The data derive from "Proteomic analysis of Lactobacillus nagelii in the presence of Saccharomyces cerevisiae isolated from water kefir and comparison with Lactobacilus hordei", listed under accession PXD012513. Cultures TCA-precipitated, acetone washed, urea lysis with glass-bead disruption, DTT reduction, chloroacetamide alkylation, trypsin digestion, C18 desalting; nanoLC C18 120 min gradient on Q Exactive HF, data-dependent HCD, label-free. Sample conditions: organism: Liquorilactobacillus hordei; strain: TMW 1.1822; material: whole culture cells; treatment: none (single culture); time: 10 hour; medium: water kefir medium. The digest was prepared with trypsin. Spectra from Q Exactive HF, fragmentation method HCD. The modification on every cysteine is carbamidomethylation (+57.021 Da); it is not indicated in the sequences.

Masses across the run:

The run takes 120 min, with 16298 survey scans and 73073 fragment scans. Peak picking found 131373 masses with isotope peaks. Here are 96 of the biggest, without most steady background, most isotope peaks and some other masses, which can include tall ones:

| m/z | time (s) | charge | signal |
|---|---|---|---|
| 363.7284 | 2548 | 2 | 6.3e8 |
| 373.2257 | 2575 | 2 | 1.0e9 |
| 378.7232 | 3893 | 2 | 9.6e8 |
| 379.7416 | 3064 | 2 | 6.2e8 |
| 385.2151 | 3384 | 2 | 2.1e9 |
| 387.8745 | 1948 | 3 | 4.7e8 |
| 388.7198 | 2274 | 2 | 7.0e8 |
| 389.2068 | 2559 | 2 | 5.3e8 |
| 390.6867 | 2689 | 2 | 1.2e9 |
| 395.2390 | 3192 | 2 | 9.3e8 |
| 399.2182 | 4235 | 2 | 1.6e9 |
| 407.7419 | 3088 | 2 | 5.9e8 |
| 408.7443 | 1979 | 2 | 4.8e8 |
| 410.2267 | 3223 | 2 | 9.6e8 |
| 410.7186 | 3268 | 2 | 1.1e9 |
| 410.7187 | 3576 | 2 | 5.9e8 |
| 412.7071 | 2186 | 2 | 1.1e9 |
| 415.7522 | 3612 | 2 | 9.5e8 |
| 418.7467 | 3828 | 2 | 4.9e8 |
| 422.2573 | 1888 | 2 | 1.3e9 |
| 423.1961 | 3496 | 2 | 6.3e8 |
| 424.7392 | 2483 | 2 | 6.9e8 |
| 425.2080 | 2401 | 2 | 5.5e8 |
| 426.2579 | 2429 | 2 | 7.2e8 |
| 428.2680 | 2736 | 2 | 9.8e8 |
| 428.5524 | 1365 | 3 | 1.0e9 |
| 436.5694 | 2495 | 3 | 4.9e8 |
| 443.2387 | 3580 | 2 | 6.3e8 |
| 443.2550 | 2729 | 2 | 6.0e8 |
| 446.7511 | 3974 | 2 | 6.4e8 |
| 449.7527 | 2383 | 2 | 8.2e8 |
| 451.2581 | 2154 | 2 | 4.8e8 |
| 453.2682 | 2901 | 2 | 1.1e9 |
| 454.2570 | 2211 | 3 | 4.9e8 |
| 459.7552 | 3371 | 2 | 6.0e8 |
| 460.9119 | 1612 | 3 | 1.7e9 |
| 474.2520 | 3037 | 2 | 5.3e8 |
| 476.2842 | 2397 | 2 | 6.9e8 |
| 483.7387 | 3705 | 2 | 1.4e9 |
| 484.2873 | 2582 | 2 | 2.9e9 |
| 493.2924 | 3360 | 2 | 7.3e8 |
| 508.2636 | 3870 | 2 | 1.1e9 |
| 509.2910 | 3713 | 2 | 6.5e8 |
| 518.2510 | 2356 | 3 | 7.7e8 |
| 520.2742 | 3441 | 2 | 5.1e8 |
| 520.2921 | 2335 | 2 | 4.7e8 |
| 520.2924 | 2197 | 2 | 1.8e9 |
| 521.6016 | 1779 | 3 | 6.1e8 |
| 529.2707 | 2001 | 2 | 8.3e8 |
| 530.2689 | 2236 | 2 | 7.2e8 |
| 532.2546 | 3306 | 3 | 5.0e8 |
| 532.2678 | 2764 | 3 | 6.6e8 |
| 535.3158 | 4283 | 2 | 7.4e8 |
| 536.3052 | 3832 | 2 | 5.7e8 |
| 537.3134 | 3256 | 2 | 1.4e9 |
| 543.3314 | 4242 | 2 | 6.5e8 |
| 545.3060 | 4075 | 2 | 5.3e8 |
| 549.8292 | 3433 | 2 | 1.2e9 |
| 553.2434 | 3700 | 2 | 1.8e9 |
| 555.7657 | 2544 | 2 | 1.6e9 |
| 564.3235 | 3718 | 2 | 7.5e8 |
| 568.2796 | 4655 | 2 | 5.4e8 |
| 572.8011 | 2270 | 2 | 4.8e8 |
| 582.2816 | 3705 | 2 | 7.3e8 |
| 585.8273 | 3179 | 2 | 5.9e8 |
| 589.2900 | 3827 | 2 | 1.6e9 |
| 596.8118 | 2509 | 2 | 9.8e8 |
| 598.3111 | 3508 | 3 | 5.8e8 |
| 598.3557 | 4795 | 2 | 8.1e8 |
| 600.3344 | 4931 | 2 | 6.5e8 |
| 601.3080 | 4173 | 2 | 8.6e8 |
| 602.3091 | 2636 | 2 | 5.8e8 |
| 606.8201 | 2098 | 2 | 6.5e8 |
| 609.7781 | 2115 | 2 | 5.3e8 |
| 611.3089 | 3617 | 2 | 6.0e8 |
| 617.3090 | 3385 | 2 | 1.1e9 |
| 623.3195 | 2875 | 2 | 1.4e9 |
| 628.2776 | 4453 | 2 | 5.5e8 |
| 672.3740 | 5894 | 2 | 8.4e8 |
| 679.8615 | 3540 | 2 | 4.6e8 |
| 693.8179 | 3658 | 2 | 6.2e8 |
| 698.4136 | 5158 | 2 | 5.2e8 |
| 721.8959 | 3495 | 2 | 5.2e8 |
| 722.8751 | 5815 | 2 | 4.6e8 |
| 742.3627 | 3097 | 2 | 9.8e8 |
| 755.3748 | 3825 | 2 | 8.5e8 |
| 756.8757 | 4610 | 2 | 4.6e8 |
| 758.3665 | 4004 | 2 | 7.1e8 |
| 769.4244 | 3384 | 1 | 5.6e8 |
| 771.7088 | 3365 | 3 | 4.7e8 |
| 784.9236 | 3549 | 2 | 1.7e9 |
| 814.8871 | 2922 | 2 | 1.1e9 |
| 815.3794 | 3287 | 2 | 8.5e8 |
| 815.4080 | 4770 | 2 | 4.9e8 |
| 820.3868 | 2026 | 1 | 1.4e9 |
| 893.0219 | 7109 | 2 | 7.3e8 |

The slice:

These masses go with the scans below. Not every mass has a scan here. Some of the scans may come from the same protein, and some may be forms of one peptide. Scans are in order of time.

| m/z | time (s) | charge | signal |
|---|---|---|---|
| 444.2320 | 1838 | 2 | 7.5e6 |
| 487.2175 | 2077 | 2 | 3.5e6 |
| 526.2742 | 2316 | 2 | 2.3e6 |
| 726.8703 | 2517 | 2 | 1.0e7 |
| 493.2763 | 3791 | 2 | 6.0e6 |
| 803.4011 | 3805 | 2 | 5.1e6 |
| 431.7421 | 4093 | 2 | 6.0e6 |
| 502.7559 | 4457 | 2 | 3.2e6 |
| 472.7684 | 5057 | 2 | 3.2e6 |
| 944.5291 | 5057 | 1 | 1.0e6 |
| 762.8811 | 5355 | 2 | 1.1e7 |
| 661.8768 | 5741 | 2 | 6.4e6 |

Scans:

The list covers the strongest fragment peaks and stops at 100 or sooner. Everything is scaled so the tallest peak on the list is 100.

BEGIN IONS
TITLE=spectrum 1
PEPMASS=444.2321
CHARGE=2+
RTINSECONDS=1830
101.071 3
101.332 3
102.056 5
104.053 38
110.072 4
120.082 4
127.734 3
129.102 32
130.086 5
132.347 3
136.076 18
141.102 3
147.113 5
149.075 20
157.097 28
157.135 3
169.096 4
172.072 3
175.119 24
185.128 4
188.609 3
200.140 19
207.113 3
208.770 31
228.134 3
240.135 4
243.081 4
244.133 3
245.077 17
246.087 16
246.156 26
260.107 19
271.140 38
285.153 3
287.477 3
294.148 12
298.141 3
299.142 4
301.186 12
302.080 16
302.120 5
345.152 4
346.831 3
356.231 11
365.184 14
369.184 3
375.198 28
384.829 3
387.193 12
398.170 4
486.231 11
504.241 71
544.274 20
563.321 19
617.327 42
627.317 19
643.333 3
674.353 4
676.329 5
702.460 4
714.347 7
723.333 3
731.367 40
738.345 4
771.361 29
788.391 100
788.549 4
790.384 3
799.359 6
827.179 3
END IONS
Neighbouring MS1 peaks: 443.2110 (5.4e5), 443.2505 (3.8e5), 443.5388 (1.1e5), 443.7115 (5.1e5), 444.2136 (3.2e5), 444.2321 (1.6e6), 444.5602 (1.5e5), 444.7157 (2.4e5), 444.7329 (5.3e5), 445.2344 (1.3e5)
Match: VGNLEEAR, near certain, 99%
Source protein: Uncharacterized protein (BSQ49_06360, A0A3S6QUG3, Liquorilactobacillus hordei)
Peak labels: 175.119 y1, 246.156 y2, 375.198 y3, 504.241 y4, 617.327 y5, 731.367 y6, 788.391 y7, 157.097 b2, 271.140 b3, 486.231 y4-H2O, 714.347 y6-NH3, 771.361 y7-NH3, 129.102 a2, 172.072 internal GN, 200.140 internal NL-CO, 228.134 internal NL, 285.153 internal GNL, 102.056 immonium E

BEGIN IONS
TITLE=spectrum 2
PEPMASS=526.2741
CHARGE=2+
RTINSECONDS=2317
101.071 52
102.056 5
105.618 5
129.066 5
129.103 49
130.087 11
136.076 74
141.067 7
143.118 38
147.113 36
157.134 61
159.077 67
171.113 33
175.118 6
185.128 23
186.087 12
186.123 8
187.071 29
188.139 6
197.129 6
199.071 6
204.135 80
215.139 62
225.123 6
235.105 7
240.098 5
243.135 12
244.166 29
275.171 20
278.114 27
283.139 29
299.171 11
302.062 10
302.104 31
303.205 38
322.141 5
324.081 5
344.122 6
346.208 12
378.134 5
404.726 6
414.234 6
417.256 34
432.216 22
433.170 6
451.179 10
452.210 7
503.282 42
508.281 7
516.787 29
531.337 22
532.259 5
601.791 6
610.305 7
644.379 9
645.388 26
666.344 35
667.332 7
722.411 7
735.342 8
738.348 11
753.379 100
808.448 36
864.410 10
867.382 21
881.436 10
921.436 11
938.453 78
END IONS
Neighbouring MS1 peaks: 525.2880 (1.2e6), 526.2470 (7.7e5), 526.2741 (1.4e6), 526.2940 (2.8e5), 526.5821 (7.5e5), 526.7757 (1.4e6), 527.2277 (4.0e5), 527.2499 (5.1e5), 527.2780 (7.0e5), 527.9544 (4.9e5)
Match: LGQSYAEVGK, near certain, 99%
Source protein: Uncharacterized protein (BSQ49_06360, A0A3S6QUG3, Liquorilactobacillus hordei)
Peak labels: 147.113 y1, 204.135 y2, 303.205 y3, 503.282 y5, 666.344 y6, 753.379 y7, 881.436 y8, 938.453 y9, 171.113 b2, 299.171 b3, 129.103 y1-H2O, 130.087 y1-NH3, 186.123 y2-H2O, 414.234 y4-H2O, 864.410 y8-NH3, 432.216 y8-H2O^2, 921.436 y9-NH3, 143.118 a2, 186.087 internal GQ, 235.105 internal YA, 322.141 internal SYA, 451.179 internal SYAE, 101.071 immonium Q, 102.056 immonium E, 136.076 immonium Y

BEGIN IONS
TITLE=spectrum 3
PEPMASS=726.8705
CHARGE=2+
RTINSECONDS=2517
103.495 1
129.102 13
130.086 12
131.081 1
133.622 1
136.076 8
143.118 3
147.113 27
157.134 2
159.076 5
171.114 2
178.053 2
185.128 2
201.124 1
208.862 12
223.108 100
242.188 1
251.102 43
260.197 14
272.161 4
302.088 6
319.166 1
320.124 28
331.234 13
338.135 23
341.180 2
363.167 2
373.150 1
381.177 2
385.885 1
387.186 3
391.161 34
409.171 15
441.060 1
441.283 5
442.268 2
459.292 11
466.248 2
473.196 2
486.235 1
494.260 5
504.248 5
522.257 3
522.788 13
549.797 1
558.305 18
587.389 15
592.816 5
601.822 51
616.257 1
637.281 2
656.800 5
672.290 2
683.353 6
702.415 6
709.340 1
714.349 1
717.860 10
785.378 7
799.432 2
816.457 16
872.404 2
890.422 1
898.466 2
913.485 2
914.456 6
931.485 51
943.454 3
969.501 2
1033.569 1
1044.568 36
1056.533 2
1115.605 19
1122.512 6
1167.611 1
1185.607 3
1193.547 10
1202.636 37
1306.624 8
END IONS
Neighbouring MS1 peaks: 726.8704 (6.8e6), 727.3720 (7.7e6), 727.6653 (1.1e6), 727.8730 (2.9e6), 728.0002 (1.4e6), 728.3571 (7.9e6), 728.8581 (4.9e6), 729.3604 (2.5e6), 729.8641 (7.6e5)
Match: SYSALDNDKQALK, near certain, 99%
Source protein: Uncharacterized protein (BSQ49_06360, A0A3S6QUG3, Liquorilactobacillus hordei)
Peak labels: 147.113 y1, 260.197 y2, 331.234 y3, 459.292 y4, 587.389 y5, 702.415 y6, 816.457 y7, 931.485 y8, 466.248 y8^2, 1044.568 y9, 522.788 y9^2, 1115.605 y10, 558.305 y10^2, 1202.636 y11, 601.822 y11^2, 683.353 y12^2, 251.102 b2, 338.135 b3, 409.171 b4, 522.257 b5, 637.281 b6, 1122.512 b10, 1193.547 b11, 1306.624 b12, 129.102 y1-H2O, 130.086 y1-NH3, 242.188 y2-H2O, 441.283 y4-H2O, 442.268 y4-NH3, 799.432 y7-NH3, 914.456 y8-NH3, 549.797 y10-NH3^2, 1185.607 y11-NH3, 592.816 y11-H2O^2, 320.124 b3-H2O, 391.161 b4-H2O, 504.248 b5-H2O, 223.108 a2, 381.177 a4, 494.260 a5, 717.860 precursor-H2O^2, 131.081 internal SA-CO, 157.134 internal AL-CO, 159.076 internal SA, 185.128 internal AL, 272.161 internal SAL, 387.186 internal SALD, 473.196 internal DNDK, 136.076 immonium Y

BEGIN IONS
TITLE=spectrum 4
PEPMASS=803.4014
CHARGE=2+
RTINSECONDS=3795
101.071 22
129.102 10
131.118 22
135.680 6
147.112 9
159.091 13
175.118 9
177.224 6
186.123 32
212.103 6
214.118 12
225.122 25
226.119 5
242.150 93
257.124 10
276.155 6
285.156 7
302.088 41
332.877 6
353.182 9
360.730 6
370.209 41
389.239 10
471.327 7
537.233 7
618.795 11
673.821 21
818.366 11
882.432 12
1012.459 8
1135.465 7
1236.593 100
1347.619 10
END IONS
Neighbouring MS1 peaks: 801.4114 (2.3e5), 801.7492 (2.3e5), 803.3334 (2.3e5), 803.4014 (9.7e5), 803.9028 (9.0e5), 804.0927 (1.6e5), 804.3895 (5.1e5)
Match: LQQPQEAQMYLEK, near certain, 99%
Source protein: Uncharacterized protein (BSQ49_06360, A0A3S6QUG3, Liquorilactobacillus hordei)
Peak labels: 147.112 y1, 276.155 y2, 389.239 y3, 882.432 y7, 1236.593 y10, 618.795 y10^2, 242.150 b2, 370.209 b3, 129.102 y1-H2O, 1347.619 y11-NH3, 673.821 y11-H2O^2, 225.122 b2-NH3, 353.182 b3-NH3, 226.119 internal QP, 257.124 internal QQ, 101.071 immonium Q

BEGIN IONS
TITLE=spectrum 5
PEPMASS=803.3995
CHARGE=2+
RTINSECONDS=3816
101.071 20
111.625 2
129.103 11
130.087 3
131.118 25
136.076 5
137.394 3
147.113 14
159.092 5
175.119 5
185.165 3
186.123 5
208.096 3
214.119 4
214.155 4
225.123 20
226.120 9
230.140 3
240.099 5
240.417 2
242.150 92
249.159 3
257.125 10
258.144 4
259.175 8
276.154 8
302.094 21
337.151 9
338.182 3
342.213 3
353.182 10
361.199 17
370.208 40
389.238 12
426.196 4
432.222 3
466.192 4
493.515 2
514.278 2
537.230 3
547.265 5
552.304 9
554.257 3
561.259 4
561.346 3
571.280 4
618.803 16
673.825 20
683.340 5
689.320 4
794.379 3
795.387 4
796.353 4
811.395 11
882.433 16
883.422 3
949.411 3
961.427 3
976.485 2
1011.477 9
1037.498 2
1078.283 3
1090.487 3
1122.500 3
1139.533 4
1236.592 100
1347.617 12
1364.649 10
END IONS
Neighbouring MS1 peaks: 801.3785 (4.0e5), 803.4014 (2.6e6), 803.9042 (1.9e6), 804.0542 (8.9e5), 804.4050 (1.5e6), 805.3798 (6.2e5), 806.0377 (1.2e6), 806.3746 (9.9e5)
The same precursor as scan 4 and at about the same time. Recurring here: that scan's b2, b3, y1, y2, y3, y7, y10 and y10^2.
Match: LQQPQEAQMYLEK, near certain, 99%
Source protein: Uncharacterized protein (BSQ49_06360, A0A3S6QUG3, Liquorilactobacillus hordei)
Peak labels: 147.113 y1, 276.154 y2, 389.238 y3, 552.304 y4, 683.340 y5, 811.395 y6, 882.433 y7, 1011.477 y8, 1139.533 y9, 1236.592 y10, 618.803 y10^2, 1364.649 y11, 242.150 b2, 370.208 b3, 795.387 b7, 129.103 y1-H2O, 130.087 y1-NH3, 258.144 y2-H2O, 794.379 y6-NH3, 1122.500 y9-NH3, 561.259 y9-H2O^2, 1347.617 y11-NH3, 673.825 y11-H2O^2, 225.123 b2-NH3, 353.182 b3-NH3, 214.155 a2, 342.213 a3, 226.120 internal QP, 257.125 internal QQ, 426.196 internal PQEA, 554.257 internal PQEAQ, 101.071 immonium Q, 136.076 immonium Y

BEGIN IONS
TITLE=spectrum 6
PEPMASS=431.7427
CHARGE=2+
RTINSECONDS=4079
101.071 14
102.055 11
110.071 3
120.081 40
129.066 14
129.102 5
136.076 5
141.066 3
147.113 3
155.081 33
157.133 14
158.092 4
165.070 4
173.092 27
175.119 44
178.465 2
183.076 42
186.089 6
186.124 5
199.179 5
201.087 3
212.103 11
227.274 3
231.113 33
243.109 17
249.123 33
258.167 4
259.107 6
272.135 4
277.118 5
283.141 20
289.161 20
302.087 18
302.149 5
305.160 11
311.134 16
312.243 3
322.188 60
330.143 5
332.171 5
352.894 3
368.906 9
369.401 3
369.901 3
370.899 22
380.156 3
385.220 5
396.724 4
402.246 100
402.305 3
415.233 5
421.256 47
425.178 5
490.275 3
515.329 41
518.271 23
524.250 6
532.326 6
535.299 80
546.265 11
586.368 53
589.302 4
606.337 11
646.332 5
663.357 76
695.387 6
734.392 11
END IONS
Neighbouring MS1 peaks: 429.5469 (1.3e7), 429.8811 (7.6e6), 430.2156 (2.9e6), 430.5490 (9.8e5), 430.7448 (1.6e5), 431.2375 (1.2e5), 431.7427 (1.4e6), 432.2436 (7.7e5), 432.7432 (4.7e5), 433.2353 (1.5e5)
Match: EFAILNR, near certain, 99%
Source protein: Uncharacterized protein (BSQ49_06360, A0A3S6QUG3, Liquorilactobacillus hordei)
Peak labels: 175.119 y1, 289.161 y2, 402.246 y3, 515.329 y4, 258.167 y4^2, 586.368 y5, 277.118 b2, 158.092 y1-NH3, 272.135 y2-NH3, 385.220 y3-NH3, 259.107 b2-H2O, 330.143 b3-H2O, 102.055 a1, 249.123 a2, 120.081 immonium F

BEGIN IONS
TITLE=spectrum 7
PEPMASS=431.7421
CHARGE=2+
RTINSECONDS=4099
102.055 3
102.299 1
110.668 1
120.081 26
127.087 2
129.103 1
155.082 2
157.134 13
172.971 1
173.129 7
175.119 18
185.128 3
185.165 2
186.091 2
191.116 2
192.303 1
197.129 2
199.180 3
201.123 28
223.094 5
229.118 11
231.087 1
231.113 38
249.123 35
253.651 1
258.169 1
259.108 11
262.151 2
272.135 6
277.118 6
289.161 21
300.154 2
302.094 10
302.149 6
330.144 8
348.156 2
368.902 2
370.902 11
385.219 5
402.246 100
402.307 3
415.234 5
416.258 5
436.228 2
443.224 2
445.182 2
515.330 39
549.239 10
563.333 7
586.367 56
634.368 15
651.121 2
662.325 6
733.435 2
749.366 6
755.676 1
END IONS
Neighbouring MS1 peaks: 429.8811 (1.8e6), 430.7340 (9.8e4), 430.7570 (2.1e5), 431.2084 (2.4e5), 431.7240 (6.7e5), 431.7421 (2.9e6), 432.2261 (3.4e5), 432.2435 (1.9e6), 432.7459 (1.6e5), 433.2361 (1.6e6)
The same precursor as scan 6 and at about the same time. The peaks in common include scan 6's b2, y1, y2, y3, y4, y4^2 and y5.
Match: EFAILNR, near certain, 99%
Source protein: Uncharacterized protein (BSQ49_06360, A0A3S6QUG3, Liquorilactobacillus hordei)
Peak labels: 175.119 y1, 289.161 y2, 402.246 y3, 515.330 y4, 258.169 y4^2, 586.367 y5, 733.435 y6, 277.118 b2, 348.156 b3, 272.135 y2-NH3, 385.219 y3-NH3, 259.108 b2-H2O, 330.144 b3-H2O, 443.224 b4-H2O, 102.055 a1, 249.123 a2, 157.134 internal AI-CO, 185.128 internal AI, 120.081 immonium F

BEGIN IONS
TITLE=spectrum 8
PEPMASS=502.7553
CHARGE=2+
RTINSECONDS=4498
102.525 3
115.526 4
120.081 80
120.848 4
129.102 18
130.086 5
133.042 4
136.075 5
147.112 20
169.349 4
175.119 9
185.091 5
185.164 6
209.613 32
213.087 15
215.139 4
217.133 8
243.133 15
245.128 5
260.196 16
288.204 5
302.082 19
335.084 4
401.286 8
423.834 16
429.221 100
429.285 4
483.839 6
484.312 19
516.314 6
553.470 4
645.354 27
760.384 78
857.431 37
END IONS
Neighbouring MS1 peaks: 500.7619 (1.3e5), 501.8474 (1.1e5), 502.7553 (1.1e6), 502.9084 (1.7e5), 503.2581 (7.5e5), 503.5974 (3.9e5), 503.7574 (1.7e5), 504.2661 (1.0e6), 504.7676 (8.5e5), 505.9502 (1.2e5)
Match: FPDEDILR, near certain, 99%
Source protein: Uncharacterized protein (BSQ49_06360, A0A3S6QUG3, Liquorilactobacillus hordei)
Peak labels: 175.119 y1, 288.204 y2, 401.286 y3, 516.314 y4, 645.354 y5, 760.384 y6, 857.431 y7, 429.221 y7^2, 245.128 b2, 217.133 a2, 185.091 internal PD-CO, 213.087 internal PD, 120.081 immonium F

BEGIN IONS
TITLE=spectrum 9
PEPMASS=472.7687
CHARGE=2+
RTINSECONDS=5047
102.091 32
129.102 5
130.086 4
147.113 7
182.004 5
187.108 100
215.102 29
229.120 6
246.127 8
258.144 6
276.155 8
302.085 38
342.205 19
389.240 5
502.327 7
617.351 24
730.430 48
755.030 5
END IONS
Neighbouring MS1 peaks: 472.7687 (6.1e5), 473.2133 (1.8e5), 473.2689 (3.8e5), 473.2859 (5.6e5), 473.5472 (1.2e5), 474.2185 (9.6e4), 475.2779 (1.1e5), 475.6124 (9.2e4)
Match: DVIDLIEK, near certain, 99%
Source protein: Uncharacterized protein (BSQ49_06360, A0A3S6QUG3, Liquorilactobacillus hordei)
Peak labels: 147.113 y1, 276.155 y2, 389.240 y3, 502.327 y4, 617.351 y5, 730.430 y6, 215.102 b2, 129.102 y1-H2O, 130.086 y1-NH3, 258.144 y2-H2O, 187.108 a2, 229.120 internal ID, 342.205 internal IDL

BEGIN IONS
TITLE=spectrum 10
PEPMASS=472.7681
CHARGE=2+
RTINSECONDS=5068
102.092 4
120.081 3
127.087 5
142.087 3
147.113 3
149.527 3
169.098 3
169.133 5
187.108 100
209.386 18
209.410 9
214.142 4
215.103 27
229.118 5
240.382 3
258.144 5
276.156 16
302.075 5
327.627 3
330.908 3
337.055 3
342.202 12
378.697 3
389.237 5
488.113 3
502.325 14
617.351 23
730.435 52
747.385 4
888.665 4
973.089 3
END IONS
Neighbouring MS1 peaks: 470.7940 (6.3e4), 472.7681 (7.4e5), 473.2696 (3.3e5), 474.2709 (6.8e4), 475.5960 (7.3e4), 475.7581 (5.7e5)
Same precursor as scan 9 and at about the same time. Recurring here: that scan's b2, y1, y2, y3, y4, y5 and y6.
Match: DVIDLIEK, near certain, 99%
Source protein: Uncharacterized protein (BSQ49_06360, A0A3S6QUG3, Liquorilactobacillus hordei)
Peak labels: 147.113 y1, 276.156 y2, 389.237 y3, 502.325 y4, 617.351 y5, 730.435 y6, 215.103 b2, 258.144 y2-H2O, 187.108 a2, 229.118 internal ID, 342.202 internal IDL

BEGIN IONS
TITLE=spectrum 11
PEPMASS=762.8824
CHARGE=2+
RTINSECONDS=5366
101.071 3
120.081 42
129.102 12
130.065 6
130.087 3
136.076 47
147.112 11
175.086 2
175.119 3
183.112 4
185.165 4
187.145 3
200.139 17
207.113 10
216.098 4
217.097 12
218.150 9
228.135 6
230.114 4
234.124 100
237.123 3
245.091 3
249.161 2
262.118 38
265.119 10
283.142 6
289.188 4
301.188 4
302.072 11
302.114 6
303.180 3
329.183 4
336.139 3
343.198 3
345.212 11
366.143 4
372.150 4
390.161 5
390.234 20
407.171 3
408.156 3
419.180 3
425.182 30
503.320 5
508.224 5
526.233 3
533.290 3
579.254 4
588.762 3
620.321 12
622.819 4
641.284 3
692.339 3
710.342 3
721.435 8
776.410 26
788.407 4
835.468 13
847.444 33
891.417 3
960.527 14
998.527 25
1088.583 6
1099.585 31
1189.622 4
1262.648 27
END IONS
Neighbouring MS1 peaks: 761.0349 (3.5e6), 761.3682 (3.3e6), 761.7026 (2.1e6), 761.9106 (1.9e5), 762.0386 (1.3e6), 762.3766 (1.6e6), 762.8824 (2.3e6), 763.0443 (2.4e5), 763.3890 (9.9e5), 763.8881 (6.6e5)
Match: MGFTQLAGVSMVQR, very likely, 90%
Source protein: Uncharacterized protein (BSQ49_06360, A0A3S6QUG3, Liquorilactobacillus hordei)
Peak labels: 175.119 y1, 303.180 y2, 533.290 y4, 620.321 y5, 776.410 y7, 847.444 y8, 960.527 y9, 1088.583 y10, 1189.622 y11, 336.139 b3, 419.180 b4-H2O, 228.135 internal AGV, 343.198 internal TQL, 101.071 immonium Q, 120.081 immonium F

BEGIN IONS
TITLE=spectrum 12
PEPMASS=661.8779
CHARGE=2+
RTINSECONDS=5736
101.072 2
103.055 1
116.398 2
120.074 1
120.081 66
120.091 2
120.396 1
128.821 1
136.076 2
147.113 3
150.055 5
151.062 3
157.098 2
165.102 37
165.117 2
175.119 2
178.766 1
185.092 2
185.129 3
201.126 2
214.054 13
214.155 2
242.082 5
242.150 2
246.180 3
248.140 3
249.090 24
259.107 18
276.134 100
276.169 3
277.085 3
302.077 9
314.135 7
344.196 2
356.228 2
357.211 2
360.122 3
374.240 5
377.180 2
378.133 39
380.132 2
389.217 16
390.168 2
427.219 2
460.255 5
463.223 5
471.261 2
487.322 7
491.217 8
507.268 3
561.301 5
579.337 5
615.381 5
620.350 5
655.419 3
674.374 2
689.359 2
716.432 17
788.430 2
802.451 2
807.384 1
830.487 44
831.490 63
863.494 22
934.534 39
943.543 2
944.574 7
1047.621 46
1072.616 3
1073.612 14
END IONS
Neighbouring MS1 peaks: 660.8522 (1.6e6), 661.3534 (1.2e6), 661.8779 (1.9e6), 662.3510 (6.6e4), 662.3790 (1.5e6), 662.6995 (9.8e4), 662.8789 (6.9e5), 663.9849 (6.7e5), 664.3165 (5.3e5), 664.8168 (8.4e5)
Match: FQIAFTQLQVK, near certain, 99%
Source protein: Uncharacterized protein (BSQ49_06360, A0A3S6QUG3, Liquorilactobacillus hordei)
Peak labels: 147.113 y1, 246.180 y2, 374.240 y3, 487.322 y4, 615.381 y5, 716.432 y6, 863.494 y7, 934.534 y8, 1047.621 y9, 276.134 b2, 389.217 b3, 460.255 b4, 356.228 y3-H2O, 357.211 y3-NH3, 579.337 y10-H2O^2, 259.107 b2-NH3, 248.140 a2, 185.129 internal IA, 214.155 internal QI-CO, 242.150 internal QI, 377.180 internal FTQ, 101.072 immonium Q, 120.081 immonium F
Further peaks fit a co-eluting peptide: TM[Oxidation]ELPIIANFR/2 at m/z 660.85, with 175.119 y1, 249.090 b2, 378.133 b3, 491.217 b4, 507.268 y4, 620.350 y5, 830.487 y7, 1072.616 y9

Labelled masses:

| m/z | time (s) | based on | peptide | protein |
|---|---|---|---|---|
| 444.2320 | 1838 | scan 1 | VGNLEEAR | Uncharacterized protein (A0A3S6QUG3) |
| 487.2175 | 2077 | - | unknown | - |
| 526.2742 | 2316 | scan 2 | LGQSYAEVGK | Uncharacterized protein (A0A3S6QUG3) |
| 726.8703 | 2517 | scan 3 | SYSALDNDKQALK | Uncharacterized protein (A0A3S6QUG3) |
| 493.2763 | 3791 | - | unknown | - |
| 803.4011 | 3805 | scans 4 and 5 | LQQPQEAQMYLEK | Uncharacterized protein (A0A3S6QUG3) |
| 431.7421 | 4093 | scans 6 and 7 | EFAILNR | Uncharacterized protein (A0A3S6QUG3) |
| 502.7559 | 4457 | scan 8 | FPDEDILR | Uncharacterized protein (A0A3S6QUG3) |
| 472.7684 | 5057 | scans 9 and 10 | DVIDLIEK | Uncharacterized protein (A0A3S6QUG3) |
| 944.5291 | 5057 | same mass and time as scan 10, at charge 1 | DVIDLIEK | Uncharacterized protein (A0A3S6QUG3) |
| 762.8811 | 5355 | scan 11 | MGFTQLAGVSMVQR | Uncharacterized protein (A0A3S6QUG3) |
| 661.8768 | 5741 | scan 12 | FQIAFTQLQVK | Uncharacterized protein (A0A3S6QUG3) |

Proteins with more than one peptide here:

- Scans 1, 2, 3, 4, 5, 6, 7, 8, 9, 10, 11 and 12: 9 peptides of Uncharacterized protein (BSQ49_06360, A0A3S6QUG3, Liquorilactobacillus hordei). These scans cover residues 6-13, 62-69, 163-186, 208-218, 285-297, 349-361, 379-385 and 387-394 of its 421 residues.